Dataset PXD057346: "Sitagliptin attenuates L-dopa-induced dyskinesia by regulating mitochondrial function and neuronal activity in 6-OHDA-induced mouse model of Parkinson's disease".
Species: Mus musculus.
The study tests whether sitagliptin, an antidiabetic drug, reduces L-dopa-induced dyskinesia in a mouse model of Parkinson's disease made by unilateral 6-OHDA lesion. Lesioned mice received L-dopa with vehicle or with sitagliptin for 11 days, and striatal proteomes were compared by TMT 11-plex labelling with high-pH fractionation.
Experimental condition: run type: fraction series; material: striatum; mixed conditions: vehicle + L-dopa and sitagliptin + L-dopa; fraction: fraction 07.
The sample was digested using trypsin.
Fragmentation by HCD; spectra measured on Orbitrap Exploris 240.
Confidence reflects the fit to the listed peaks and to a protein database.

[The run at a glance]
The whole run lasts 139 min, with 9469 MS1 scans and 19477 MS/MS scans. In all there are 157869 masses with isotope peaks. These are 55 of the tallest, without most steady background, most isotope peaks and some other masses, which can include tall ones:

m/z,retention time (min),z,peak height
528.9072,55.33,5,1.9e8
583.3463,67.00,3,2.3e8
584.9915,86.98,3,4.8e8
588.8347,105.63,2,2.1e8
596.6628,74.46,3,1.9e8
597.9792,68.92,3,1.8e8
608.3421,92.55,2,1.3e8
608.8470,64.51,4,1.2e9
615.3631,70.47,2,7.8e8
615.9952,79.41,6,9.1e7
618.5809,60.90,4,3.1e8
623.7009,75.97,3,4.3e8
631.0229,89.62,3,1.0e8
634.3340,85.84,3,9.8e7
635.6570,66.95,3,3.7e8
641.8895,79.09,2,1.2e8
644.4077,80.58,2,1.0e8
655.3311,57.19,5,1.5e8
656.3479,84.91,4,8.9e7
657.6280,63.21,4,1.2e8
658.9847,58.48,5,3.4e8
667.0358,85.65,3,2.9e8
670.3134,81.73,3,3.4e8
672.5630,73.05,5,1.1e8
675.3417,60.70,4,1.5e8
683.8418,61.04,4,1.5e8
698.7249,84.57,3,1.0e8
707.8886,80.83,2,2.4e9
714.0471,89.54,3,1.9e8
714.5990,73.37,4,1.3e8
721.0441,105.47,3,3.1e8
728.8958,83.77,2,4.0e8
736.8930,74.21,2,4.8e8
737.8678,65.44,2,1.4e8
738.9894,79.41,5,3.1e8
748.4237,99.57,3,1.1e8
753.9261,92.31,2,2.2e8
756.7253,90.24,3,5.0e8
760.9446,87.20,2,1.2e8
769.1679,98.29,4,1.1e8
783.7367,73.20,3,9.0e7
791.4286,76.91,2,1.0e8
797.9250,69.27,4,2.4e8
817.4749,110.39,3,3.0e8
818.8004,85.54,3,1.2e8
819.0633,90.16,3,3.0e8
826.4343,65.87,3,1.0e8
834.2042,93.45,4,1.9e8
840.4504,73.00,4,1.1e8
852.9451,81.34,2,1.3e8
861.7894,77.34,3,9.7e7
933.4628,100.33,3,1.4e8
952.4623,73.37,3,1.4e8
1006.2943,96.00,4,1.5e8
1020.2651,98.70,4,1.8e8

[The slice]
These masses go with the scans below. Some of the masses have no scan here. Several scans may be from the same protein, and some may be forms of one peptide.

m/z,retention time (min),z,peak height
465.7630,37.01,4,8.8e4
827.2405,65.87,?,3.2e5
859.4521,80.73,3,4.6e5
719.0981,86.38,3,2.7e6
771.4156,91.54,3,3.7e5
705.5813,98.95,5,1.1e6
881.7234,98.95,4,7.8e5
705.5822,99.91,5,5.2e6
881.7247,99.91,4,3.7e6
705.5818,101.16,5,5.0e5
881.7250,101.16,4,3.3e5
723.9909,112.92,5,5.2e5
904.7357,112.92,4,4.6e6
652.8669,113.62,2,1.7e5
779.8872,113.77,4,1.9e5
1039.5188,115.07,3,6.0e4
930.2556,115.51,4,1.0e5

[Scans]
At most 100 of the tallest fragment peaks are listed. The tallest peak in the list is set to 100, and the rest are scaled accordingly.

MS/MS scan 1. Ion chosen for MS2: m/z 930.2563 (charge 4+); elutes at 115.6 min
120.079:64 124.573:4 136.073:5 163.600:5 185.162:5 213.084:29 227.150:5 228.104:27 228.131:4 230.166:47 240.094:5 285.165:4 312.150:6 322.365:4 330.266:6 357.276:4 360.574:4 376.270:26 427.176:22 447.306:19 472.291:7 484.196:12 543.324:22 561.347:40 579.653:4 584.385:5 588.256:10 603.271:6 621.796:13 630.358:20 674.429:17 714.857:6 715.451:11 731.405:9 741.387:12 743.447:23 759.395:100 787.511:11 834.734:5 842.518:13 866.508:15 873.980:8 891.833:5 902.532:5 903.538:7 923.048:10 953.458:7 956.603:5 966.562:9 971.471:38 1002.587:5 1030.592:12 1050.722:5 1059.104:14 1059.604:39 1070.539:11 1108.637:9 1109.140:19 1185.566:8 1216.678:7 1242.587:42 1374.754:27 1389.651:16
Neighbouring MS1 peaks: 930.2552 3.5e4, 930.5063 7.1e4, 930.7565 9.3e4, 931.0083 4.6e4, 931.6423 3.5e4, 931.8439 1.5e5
First choice: [TMT6plex]-ELASQ[Deamidated]PDVDGFLVGGASLK[TMT6plex]PEFVDIINAK[TMT6plex]
Estimated probability: 99%
Protein: Triosephosphate isomerase (Tpi1, P17751)
Ion assignments: [(120.079, "Imm-F"), (213.084, "int(PD)"), (228.131, "int(IN)"), (230.166, "whole tag"), (312.150, "int(PDV)"), (376.270, "y1"), (427.176, "int(PDVD)"), (447.306, "y2"), (472.291, "b2"), (484.196, "int(PDVDG)"), (543.324, "b3"), (561.347, "y3"), (588.256, "int(PEFVD)"), (630.358, "b4"), (674.429, "y4"), (731.405, "a5"), (741.387, "b5-H2O"), (759.395, "b5"), (787.511, "y5"), (866.508, "y11 2+"), (902.532, "y6"), (923.048, "y12 2+"), (953.458, "b7-H2O"), (966.562, "y13 2+"), (971.471, "b7"), (1030.592, "y15 2+"), (1059.104, "y16 2+"), (1070.539, "b8"), (1108.637, "y17 2+"), (1109.140, "y17 2+ iso1"), (1185.566, "b9"), (1242.587, "b10"), (1374.754, "y10"), (1389.651, "b11")]

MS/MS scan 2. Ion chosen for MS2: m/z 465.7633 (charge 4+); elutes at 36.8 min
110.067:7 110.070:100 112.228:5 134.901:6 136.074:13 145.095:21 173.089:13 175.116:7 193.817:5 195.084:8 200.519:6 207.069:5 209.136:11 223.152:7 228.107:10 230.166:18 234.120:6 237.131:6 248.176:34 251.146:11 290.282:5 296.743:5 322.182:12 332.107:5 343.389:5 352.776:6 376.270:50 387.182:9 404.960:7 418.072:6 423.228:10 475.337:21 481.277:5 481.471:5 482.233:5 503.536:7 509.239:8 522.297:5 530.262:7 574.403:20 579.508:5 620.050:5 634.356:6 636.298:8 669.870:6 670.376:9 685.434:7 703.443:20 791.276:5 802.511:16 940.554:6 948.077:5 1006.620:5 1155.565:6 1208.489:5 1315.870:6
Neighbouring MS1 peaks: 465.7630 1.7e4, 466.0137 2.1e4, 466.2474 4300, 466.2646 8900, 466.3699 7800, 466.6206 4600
First choice: TALHVAAAEGHVEVVK[TMT6plex]
Estimated probability: 99%
Protein: Glutaminase kidney isoform, mitochondrial (Gls, D3Z7P3)
Ion assignments: [(110.070, "Imm-H"), (145.095, "a2"), (173.089, "b2"), (195.084, "int(GH)"), (209.136, "int(HV-CO)"), (223.152, "int(LH-CO)"), (230.166, "whole tag"), (237.131, "int(HV)"), (251.146, "int(LH)"), (322.182, "int(ALH)"), (376.270, "y1"), (423.228, "b4"), (475.337, "y2"), (522.297, "b5"), (574.403, "y3"), (634.356, "y10 2+"), (669.870, "y11 2+"), (670.376, "y11 2+ iso1"), (685.434, "y4-H2O"), (703.443, "y4"), (802.511, "y5")]

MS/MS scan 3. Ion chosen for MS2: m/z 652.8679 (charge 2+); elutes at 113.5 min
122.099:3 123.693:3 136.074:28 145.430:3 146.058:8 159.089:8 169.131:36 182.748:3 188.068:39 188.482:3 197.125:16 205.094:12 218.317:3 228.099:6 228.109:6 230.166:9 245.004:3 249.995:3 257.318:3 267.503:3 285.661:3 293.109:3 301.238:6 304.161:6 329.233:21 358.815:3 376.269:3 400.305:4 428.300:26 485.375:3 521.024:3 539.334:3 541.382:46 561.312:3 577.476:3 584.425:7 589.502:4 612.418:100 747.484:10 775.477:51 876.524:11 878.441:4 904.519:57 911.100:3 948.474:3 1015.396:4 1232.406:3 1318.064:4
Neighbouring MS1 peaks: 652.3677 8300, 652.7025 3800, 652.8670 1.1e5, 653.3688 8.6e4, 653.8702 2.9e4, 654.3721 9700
First choice: [TMT6plex]-VVLAYEPVW
Estimated probability: 99%
Protein: Triosephosphate isomerase (Tpi1, P17751)
Ion assignments: [(136.074, "Imm-Y"), (159.089, "Imm-W"), (169.131, "int(PV-CO)"), (197.125, "int(PV)"), (205.094, "y1"), (230.166, "whole tag"), (293.109, "int(YE)"), (301.238, "a1"), (304.161, "y2"), (329.233, "b1"), (400.305, "a2"), (428.300, "b2"), (541.382, "b3"), (584.425, "a4"), (612.418, "b4"), (747.484, "a5"), (775.477, "b5"), (876.524, "a6"), (904.519, "b6")]

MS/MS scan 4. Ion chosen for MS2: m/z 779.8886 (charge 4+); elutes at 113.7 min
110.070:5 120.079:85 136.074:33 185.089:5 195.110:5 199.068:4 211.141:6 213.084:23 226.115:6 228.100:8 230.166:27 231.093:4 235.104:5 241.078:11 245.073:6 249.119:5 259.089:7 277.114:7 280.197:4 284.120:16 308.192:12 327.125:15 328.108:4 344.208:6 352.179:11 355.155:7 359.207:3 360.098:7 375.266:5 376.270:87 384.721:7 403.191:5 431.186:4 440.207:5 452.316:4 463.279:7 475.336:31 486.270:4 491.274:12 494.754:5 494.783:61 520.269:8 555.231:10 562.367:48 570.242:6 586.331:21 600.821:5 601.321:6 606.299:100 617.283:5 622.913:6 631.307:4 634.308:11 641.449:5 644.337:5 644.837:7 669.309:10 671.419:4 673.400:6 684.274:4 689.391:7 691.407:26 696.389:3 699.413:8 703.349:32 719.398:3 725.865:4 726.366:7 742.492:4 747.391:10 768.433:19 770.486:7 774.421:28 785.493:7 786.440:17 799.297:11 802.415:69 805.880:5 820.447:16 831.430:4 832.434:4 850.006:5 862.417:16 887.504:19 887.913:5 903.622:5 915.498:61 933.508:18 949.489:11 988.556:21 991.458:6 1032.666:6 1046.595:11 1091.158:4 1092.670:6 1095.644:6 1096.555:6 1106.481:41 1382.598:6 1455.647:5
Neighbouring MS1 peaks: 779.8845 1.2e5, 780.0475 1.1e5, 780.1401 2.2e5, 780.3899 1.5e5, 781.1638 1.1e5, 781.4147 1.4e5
First choice: [TMT6plex]-NFDPVLPPLPDNIDEDFEEESVK[TMT6plex]
Estimated probability: 99%
Protein: MAGUK p55 subfamily member 3 (Mpp3, O88910)
Ion assignments: [(120.079, "Imm-F"), (185.089, "int(DP-CO)"), (195.110, "int(PP)"), (211.141, "int(LP)"), (213.084, "int(DP)"), (230.166, "whole tag"), (231.093, "int(EE-CO)"), (241.078, "int(EE-H2O)"), (245.073, "int(DE)"), (249.119, "int(FE-CO)"), (259.089, "int(EE)"), (277.114, "int(FE)"), (308.192, "int(LPP)"), (327.125, "int(PDN)"), (344.208, "b1"), (360.098, "int(DED)"), (376.270, "y1"), (440.207, "int(LPDN)"), (463.279, "a2"), (475.336, "y2"), (491.274, "b2"), (520.269, "int(PPLPD)"), (555.231, "int(PDNID)"), (562.367, "y3"), (606.299, "b3"), (634.308, "int(PPLPDN)"), (673.400, "y4-H2O"), (684.274, "int(PDNIDE)"), (691.407, "y4"), (703.349, "b4"), (774.421, "a5"), (802.415, "b5"), (820.447, "y5"), (887.504, "a6"), (915.498, "b6"), (949.489, "y6"), (1096.555, "y7"), (1455.647, "y10")]

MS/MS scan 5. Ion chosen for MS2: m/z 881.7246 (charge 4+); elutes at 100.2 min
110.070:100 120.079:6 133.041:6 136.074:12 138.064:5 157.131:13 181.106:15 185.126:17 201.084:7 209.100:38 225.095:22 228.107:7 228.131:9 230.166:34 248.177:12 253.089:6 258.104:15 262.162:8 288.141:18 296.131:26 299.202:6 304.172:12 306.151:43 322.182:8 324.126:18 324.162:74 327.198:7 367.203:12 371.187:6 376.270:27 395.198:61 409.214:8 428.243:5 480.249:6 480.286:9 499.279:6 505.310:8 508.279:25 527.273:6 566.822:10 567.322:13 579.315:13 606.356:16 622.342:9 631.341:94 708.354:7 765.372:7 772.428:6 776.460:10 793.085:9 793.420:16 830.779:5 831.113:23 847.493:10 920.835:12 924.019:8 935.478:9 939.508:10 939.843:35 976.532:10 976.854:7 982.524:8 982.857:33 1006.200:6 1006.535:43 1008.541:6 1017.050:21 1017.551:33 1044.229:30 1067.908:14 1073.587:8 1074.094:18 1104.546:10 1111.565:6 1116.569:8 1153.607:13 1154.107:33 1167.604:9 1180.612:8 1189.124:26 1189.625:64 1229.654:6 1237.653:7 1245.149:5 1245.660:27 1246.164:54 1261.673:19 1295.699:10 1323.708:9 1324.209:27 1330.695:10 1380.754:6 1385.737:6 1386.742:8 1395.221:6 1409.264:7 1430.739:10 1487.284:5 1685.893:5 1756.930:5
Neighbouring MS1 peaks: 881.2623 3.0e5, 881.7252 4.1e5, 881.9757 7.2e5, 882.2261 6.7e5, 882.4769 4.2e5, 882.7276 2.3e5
First choice: VSHALAEGLGVIAC[Carbamidomethyl]IGEK[TMT6plex]LDEREAGITEK[TMT6plex]
Estimated probability: 99%
Protein: Triosephosphate isomerase (Tpi1, P17751)
Ion assignments: [(110.070, "Imm-H"), (133.041, "Imm-C(cam)"), (157.131, "int(AL-CO)"), (181.106, "int(HA-CO)"), (185.126, "int(AL)"), (201.084, "int(AE)"), (209.100, "int(HA)"), (225.095, "int(SH)"), (228.131, "int(GLG)"), (230.166, "whole tag"), (258.104, "int(AEG)"), (296.131, "int(SHA)"), (306.151, "b3-H2O"), (322.182, "int(HAL)"), (324.162, "b3"), (327.198, "int(GLGV)"), (367.203, "a4"), (371.187, "int(LAEG)"), (376.270, "y1"), (395.198, "b4"), (409.214, "int(SHAL)"), (480.286, "a5"), (505.310, "y2"), (508.279, "b5"), (566.822, "y8 2+"), (567.322, "y8 2+ iso1"), (579.315, "b6"), (606.356, "y3"), (622.342, "y9-H2O 2+"), (631.341, "y9 2+"), (708.354, "b7"), (765.372, "b8"), (776.460, "y5"), (793.085, "y17 3+"), (793.420, "y17 3+ iso1"), (830.779, "y18 3+"), (847.493, "y6"), (924.019, "y12 2+"), (935.478, "b10"), (939.508, "y22 3+"), (976.532, "y7"), (982.524, "y23 3+"), (1006.200, "y24 3+"), (1008.541, "y14-NH3 2+"), (1017.050, "y14 2+"), (1017.551, "y14 2+ iso1"), (1073.587, "y15 2+"), (1074.094, "y15 2+ iso1"), (1153.607, "y16 2+"), (1154.107, "y16 2+ iso1"), (1180.612, "y17-NH3 2+"), (1189.124, "y17 2+"), (1189.625, "y17 2+ iso1"), (1245.660, "y18 2+"), (1246.164, "y18 2+ iso1"), (1261.673, "y9"), (1323.708, "y20 2+"), (1324.209, "y20 2+ iso1")]

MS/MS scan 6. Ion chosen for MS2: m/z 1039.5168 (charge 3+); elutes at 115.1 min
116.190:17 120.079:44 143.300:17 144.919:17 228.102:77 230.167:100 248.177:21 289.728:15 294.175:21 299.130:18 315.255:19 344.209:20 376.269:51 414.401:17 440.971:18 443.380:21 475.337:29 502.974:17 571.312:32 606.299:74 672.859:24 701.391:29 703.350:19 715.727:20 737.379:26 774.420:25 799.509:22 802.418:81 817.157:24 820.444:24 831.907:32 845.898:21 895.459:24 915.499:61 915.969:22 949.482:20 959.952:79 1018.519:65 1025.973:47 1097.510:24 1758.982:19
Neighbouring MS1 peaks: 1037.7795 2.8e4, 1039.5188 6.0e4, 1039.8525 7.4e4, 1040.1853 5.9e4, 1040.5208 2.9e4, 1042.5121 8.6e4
The same neutral mass as scan 4, at another charge. The peaks in common include scan 4's b3, b4, b5, b6, y1, y2, y5 and y6.
First choice: [TMT6plex]-NFDPVLPPLPDNIDEDFEEESVK[TMT6plex]
Estimated probability: 90%
Protein: MAGUK p55 subfamily member 3 (Mpp3, O88910)
Ion assignments: [(120.079, "Imm-F"), (230.167, "whole tag"), (344.209, "b1"), (376.269, "y1"), (475.337, "y2"), (606.299, "b3"), (703.350, "b4"), (774.420, "a5"), (802.418, "b5"), (820.444, "y5"), (915.499, "b6"), (949.482, "y6")]

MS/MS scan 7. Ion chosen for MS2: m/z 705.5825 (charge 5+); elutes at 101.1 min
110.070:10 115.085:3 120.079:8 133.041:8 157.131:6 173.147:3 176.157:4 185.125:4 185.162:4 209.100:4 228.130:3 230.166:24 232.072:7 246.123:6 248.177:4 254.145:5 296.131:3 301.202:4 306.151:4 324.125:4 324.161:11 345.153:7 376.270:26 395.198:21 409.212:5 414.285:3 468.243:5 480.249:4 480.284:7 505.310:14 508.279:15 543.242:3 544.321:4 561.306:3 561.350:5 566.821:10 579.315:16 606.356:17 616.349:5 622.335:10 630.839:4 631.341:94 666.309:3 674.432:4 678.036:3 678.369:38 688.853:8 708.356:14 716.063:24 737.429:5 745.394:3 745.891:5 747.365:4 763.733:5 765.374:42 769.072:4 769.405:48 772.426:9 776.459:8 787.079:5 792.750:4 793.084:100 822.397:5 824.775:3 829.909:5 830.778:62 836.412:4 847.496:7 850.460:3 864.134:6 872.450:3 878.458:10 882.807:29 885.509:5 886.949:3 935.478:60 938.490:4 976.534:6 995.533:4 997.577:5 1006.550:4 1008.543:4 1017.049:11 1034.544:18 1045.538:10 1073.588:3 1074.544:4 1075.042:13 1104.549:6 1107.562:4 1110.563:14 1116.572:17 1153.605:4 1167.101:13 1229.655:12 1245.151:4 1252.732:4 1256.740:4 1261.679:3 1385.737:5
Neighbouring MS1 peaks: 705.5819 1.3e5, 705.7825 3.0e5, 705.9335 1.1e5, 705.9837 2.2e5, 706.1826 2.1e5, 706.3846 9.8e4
Same neutral mass as scan 5, in a different charge state. Shared peaks include scan 5's y8 2+, y9, y9 2+, y14 2+, y15 2+, y16 2+, y17 3+ and y18 3+.
First choice: VSHALAEGLGVIAC[Carbamidomethyl]IGEK[TMT6plex]LDEREAGITEK[TMT6plex]
Estimated probability: 99%
Protein: Triosephosphate isomerase (Tpi1, P17751)
Ion assignments: [(110.070, "Imm-H"), (133.041, "Imm-C(cam)"), (157.131, "int(AL-CO)"), (185.125, "int(AL)"), (209.100, "int(HA)"), (228.130, "int(GLG)"), (230.166, "whole tag"), (232.072, "int(AC[Carbamidomethyl])"), (296.131, "int(SHA)"), (306.151, "b3-H2O"), (324.161, "b3"), (345.153, "int(IAC[Carbamidomethyl])"), (376.270, "y1"), (395.198, "b4"), (409.212, "int(SHAL)"), (468.243, "b10 2+"), (480.284, "a5"), (505.310, "y2"), (508.279, "b5"), (544.321, "int(GEK[TMT6plex])"), (561.306, "b6-H2O"), (566.821, "y8 2+"), (579.315, "b6"), (606.356, "y3"), (616.349, "y12 3+"), (622.335, "y9-H2O 2+"), (631.341, "y9 2+"), (678.369, "y14 3+"), (688.853, "y10 2+"), (708.356, "b7"), (716.063, "y15 3+"), (745.394, "y11 2+"), (745.891, "y11 2+ iso1"), (747.365, "b8-H2O"), (765.374, "b8"), (769.405, "y16 3+"), (776.459, "y5"), (793.084, "y17 3+"), (830.778, "y18 3+"), (847.496, "y6"), (850.460, "a9"), (878.458, "b9"), (882.807, "y20 3+"), (935.478, "b10"), (976.534, "y7"), (1006.550, "a11"), (1008.543, "y14-NH3 2+"), (1017.049, "y14 2+"), (1034.544, "b11"), (1073.588, "y15 2+"), (1153.605, "y16 2+"), (1261.679, "y9")]

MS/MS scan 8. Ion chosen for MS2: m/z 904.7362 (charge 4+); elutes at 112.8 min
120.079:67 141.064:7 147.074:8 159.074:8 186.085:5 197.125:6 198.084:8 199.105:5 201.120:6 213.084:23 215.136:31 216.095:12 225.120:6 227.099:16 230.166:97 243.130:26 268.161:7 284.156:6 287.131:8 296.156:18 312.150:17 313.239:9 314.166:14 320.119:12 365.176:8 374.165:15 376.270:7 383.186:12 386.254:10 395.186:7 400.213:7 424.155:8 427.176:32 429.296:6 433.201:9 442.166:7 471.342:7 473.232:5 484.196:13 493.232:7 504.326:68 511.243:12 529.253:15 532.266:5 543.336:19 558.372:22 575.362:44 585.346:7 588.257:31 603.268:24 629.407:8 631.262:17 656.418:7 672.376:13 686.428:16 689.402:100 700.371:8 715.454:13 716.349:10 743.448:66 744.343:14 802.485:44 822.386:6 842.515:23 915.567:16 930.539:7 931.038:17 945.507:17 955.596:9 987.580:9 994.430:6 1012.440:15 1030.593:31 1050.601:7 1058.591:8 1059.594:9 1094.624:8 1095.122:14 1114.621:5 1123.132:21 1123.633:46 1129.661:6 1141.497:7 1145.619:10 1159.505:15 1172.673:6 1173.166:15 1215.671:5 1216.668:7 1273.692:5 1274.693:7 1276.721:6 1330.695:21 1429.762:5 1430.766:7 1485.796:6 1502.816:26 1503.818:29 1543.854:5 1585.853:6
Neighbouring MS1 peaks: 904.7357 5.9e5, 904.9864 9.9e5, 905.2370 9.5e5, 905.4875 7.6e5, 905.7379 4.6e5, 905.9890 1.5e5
First choice: ELASQPDVDGFLVGGASLK[TMT6plex]PEFVDIINAK[TMT6plex]Q
Estimated probability: 99%
Protein: Triosephosphate isomerase (Tpi1, P17751)
Ion assignments: [(120.079, "Imm-F"), (141.064, "int(AS-H2O)"), (147.074, "y1"), (159.074, "int(AS)"), (186.085, "int(NA)"), (198.084, "int(SQ-H2O)"), (199.105, "int(PE-CO)"), (201.120, "int(SL)"), (213.084, "int(PD)"), (215.136, "a2"), (216.095, "int(SQ)"), (225.120, "b2-H2O"), (227.099, "int(PE)"), (230.166, "whole tag"), (243.130, "b2"), (287.131, "int(ASQ)"), (296.156, "b3-H2O"), (312.150, "int(PDV)"), (314.166, "b3"), (320.119, "int(DGF)"), (374.165, "int(PEF)"), (383.186, "b4-H2O"), (400.213, "int(LASQ)"), (427.176, "int(PDVD)"), (429.296, "int(AK[TMT6plex])"), (433.201, "int(DGFL)"), (471.342, "int(LK[TMT6plex])"), (473.232, "int(PEFV)"), (484.196, "int(PDVDG)"), (504.326, "y2"), (511.243, "b5-H2O"), (529.253, "b5"), (543.336, "int(NAK[TMT6plex])"), (558.372, "int(SLK[TMT6plex])"), (575.362, "y3"), (588.257, "int(PEFVD)"), (629.407, "int(ASLK[TMT6plex])"), (631.262, "int(PDVDGF)"), (656.418, "int(INAK[TMT6plex])"), (672.376, "y4-NH3"), (689.402, "y4"), (802.485, "y5"), (822.386, "b8-H2O"), (915.567, "y6"), (930.539, "y12 2+"), (994.430, "b10-H2O"), (1012.440, "b10"), (1030.593, "y7"), (1094.624, "y16 2+"), (1095.122, "y16 2+ iso1"), (1114.621, "y17-NH3 2+"), (1123.132, "y17 2+"), (1123.633, "y17 2+ iso1"), (1129.661, "y8"), (1141.497, "b11-H2O"), (1159.505, "b11"), (1172.673, "y18 2+"), (1173.166, "y18 2+ iso1"), (1276.721, "y9"), (1485.796, "y11-NH3"), (1502.816, "y11"), (1503.818, "y11 iso1")]

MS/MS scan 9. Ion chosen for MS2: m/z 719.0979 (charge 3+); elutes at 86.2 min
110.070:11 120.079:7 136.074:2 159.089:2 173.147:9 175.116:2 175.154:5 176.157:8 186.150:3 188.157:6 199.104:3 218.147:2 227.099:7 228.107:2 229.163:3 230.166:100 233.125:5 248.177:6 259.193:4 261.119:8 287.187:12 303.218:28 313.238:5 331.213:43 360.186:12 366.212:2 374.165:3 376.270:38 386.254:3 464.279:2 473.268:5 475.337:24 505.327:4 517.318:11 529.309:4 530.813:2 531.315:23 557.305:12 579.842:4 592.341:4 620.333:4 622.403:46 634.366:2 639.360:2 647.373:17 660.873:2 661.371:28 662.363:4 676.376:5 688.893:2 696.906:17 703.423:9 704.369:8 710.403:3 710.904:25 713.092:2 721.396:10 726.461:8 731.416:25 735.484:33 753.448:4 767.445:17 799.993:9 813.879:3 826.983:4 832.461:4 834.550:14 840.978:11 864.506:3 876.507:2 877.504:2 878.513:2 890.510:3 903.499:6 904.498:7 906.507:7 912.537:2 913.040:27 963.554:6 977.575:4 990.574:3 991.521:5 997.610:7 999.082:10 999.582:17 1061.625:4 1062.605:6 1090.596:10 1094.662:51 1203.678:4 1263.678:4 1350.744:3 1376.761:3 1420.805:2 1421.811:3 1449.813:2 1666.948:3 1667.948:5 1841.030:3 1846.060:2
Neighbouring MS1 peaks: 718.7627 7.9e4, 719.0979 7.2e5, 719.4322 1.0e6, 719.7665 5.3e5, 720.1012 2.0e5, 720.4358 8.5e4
First choice: [TMT6plex]-TPEFK[TMT6plex]PYVIFVK[TMT6plex]
Estimated probability: 99%
Protein: MAGUK p55 subfamily member 3 (Mpp3, O88910)
Ion assignments: [(120.079, "Imm-F"), (136.074, "Imm-Y"), (199.104, "int(PE-CO)"), (227.099, "int(PE)"), (230.166, "whole tag"), (233.125, "int(PY-CO)"), (261.119, "int(PY)"), (303.218, "a1"), (331.213, "b1"), (360.186, "int(PYV)"), (374.165, "int(PEF)"), (376.270, "y1"), (473.268, "int(PYVI)"), (475.337, "y2"), (505.327, "int(FK[TMT6plex])"), (529.309, "a3"), (531.315, "b5 2+"), (557.305, "b3"), (579.842, "b6 2+"), (620.333, "int(PYVIF)"), (622.403, "y3"), (634.366, "int(EFK[TMT6plex])"), (661.371, "b7 2+"), (676.376, "a4"), (704.369, "b4"), (710.904, "b8 2+"), (713.092, "p-H2O 3+"), (726.461, "y8 2+"), (731.416, "int(PEFK[TMT6plex])"), (735.484, "y4"), (767.445, "b9 2+"), (799.993, "y9 2+"), (832.461, "b10-NH3 2+"), (834.550, "y5"), (840.978, "b10 2+"), (890.510, "b11 2+"), (913.040, "y11 2+"), (997.610, "y6"), (1061.625, "b5"), (1094.662, "y7"), (1420.805, "b8"), (1421.811, "b8 iso1")]

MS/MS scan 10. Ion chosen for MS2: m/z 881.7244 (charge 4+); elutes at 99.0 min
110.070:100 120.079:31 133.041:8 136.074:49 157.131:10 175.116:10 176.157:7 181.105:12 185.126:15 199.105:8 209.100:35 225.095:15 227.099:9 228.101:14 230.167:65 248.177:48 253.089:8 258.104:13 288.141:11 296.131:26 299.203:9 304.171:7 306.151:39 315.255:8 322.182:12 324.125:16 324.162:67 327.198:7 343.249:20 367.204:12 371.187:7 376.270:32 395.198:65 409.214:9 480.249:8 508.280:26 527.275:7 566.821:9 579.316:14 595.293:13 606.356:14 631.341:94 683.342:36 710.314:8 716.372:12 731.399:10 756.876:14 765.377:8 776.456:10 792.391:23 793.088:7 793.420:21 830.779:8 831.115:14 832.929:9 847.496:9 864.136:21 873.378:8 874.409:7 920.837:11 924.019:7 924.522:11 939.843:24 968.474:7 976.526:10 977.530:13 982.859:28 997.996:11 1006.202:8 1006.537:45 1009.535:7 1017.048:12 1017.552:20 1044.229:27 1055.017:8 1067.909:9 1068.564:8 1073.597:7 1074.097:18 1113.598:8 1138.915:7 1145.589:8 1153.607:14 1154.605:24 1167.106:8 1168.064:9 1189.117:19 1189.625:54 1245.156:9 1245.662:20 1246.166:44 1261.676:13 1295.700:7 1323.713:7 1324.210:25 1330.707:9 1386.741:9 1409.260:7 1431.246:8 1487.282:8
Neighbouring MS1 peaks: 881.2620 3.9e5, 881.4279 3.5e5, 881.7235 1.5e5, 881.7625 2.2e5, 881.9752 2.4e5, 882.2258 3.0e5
The same precursor as scan 5. Shared peaks include that scan's y15 2+, y16 2+, y17 2+, y17 3+, y18 2+, y18 3+, y20 2+ and y24 3+.
First choice: VSHALAEGLGVIAC[Carbamidomethyl]IGEK[TMT6plex]LDEREAGITEK[TMT6plex]
Estimated probability: 99%
Protein: Triosephosphate isomerase (Tpi1, P17751)
Ion assignments: [(110.070, "Imm-H"), (133.041, "Imm-C(cam)"), (230.167, "whole tag"), (258.104, "int(AEG)"), (296.131, "int(SHA)"), (306.151, "b3-H2O"), (322.182, "int(HAL)"), (324.162, "b3"), (327.198, "int(GLGV)"), (367.204, "a4"), (371.187, "int(LAEG)"), (376.270, "y1"), (395.198, "b4"), (409.214, "int(SHAL)"), (508.280, "b5"), (566.821, "y8 2+"), (579.316, "b6"), (606.356, "y3"), (631.341, "y9 2+"), (765.377, "b8"), (776.456, "y5"), (793.088, "y17 3+"), (830.779, "y18 3+"), (831.115, "y18 3+ iso1"), (847.496, "y6"), (924.019, "y12 2+"), (924.522, "y12 2+ iso1"), (1006.202, "y24 3+"), (1009.535, "b18-NH3 2+"), (1017.048, "y14 2+"), (1017.552, "y14 2+ iso1"), (1073.597, "y15 2+"), (1074.097, "y15 2+ iso1"), (1153.607, "y16 2+"), (1189.117, "y17 2+"), (1245.662, "y18 2+"), (1246.166, "y18 2+ iso1"), (1261.676, "y9"), (1323.713, "y20 2+")]

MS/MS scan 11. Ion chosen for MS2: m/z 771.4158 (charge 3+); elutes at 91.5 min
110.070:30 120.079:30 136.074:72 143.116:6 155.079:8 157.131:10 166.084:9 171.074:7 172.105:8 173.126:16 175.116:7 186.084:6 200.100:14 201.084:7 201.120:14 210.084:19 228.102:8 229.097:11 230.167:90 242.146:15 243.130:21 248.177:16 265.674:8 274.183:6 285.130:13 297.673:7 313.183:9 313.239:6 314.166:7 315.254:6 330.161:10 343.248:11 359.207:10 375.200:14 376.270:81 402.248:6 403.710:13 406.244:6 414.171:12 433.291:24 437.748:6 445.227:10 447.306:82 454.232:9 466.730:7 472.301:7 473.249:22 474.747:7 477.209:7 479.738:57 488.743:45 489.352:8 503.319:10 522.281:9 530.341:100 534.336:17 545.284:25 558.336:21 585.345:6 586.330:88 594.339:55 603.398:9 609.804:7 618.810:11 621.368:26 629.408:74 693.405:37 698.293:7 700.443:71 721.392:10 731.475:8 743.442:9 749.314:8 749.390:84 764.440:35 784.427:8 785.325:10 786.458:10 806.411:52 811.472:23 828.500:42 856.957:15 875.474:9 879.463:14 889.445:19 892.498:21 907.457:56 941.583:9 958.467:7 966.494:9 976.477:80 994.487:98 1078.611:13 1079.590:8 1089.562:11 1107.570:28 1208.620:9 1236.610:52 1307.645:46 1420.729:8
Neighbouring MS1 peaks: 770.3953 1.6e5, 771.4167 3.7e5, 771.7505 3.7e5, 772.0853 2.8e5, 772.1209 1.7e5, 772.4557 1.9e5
First choice: [TMT6plex]-ENLYGTSLEAIQAVM[Oxidation]AK[TMT6plex]
Estimated probability: 99%
Protein: MAGUK p55 subfamily member 3 (Mpp3, O88910)
Ion assignments: [(136.074, "Imm-Y"), (172.105, "int(QA-CO)"), (173.126, "int(SL-CO)"), (200.100, "int(QA)"), (201.084, "int(EA)"), (201.120, "int(SL)"), (230.167, "whole tag"), (242.146, "int(IQ)"), (243.130, "int(LE)"), (265.674, "y3-CH4SO 2+"), (297.673, "y3 2+"), (313.183, "int(AIQ)"), (314.166, "int(LEA)"), (330.161, "int(SLE)"), (359.207, "b1"), (376.270, "y1"), (447.306, "y2"), (473.249, "b2"), (530.341, "y3-CH4SO"), (558.336, "a3"), (586.330, "b3"), (594.339, "y3"), (629.408, "y4-CH4SO"), (693.405, "y4"), (700.443, "y5-CH4SO"), (721.392, "a4"), (749.390, "b4"), (764.440, "y5"), (806.411, "b5"), (828.500, "y6-CH4SO"), (875.474, "y6-NH3"), (879.463, "a6"), (889.445, "b6-H2O"), (892.498, "y6"), (907.457, "b6"), (941.583, "y7-CH4SO"), (966.494, "a7"), (976.477, "b7-H2O"), (994.487, "b7"), (1089.562, "b8-H2O"), (1107.570, "b8"), (1208.620, "a9"), (1236.610, "b9"), (1307.645, "b10"), (1420.729, "b11")]

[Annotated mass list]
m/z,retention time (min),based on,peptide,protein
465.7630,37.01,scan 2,TALHVAAAEGHVEVVK[TMT6plex],Gls
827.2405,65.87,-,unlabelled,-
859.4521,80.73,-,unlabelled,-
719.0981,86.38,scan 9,[TMT6plex]-TPEFK[TMT6plex]PYVIFVK[TMT6plex],Mpp3
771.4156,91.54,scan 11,[TMT6plex]-ENLYGTSLEAIQAVM[Oxidation]AK[TMT6plex],Mpp3
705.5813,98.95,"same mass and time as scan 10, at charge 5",VSHALAEGLGVIAC[Carbamidomethyl]IGEK[TMT6plex]LDEREAGITEK[TMT6plex],Tpi1
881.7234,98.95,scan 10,VSHALAEGLGVIAC[Carbamidomethyl]IGEK[TMT6plex]LDEREAGITEK[TMT6plex],Tpi1
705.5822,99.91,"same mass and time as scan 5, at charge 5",VSHALAEGLGVIAC[Carbamidomethyl]IGEK[TMT6plex]LDEREAGITEK[TMT6plex],Tpi1
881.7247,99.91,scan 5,VSHALAEGLGVIAC[Carbamidomethyl]IGEK[TMT6plex]LDEREAGITEK[TMT6plex],Tpi1
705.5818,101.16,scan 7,VSHALAEGLGVIAC[Carbamidomethyl]IGEK[TMT6plex]LDEREAGITEK[TMT6plex],Tpi1
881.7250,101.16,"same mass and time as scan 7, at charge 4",VSHALAEGLGVIAC[Carbamidomethyl]IGEK[TMT6plex]LDEREAGITEK[TMT6plex],Tpi1
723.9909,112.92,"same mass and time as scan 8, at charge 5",ELASQPDVDGFLVGGASLK[TMT6plex]PEFVDIINAK[TMT6plex]Q,Tpi1
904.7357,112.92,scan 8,ELASQPDVDGFLVGGASLK[TMT6plex]PEFVDIINAK[TMT6plex]Q,Tpi1
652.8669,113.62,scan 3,[TMT6plex]-VVLAYEPVW,Tpi1
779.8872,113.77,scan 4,[TMT6plex]-NFDPVLPPLPDNIDEDFEEESVK[TMT6plex],Mpp3
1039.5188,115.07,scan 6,[TMT6plex]-NFDPVLPPLPDNIDEDFEEESVK[TMT6plex],Mpp3
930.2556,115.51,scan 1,[TMT6plex]-ELASQ[Deamidated]PDVDGFLVGGASLK[TMT6plex]PEFVDIINAK[TMT6plex],Tpi1

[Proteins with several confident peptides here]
- Scans 1, 3, 5, 7, 8 and 10: 4 peptides of Triosephosphate isomerase (Tpi1, P17751). These scans cover residues 114-142, 161-169 and 220-249 of its 249 residues.
- Scans 4, 6, 9 and 11: 3 peptides of MAGUK p55 subfamily member 3 (Mpp3, O88910). These scans cover residues 114-136, 459-475 and 493-504 of its 568 residues.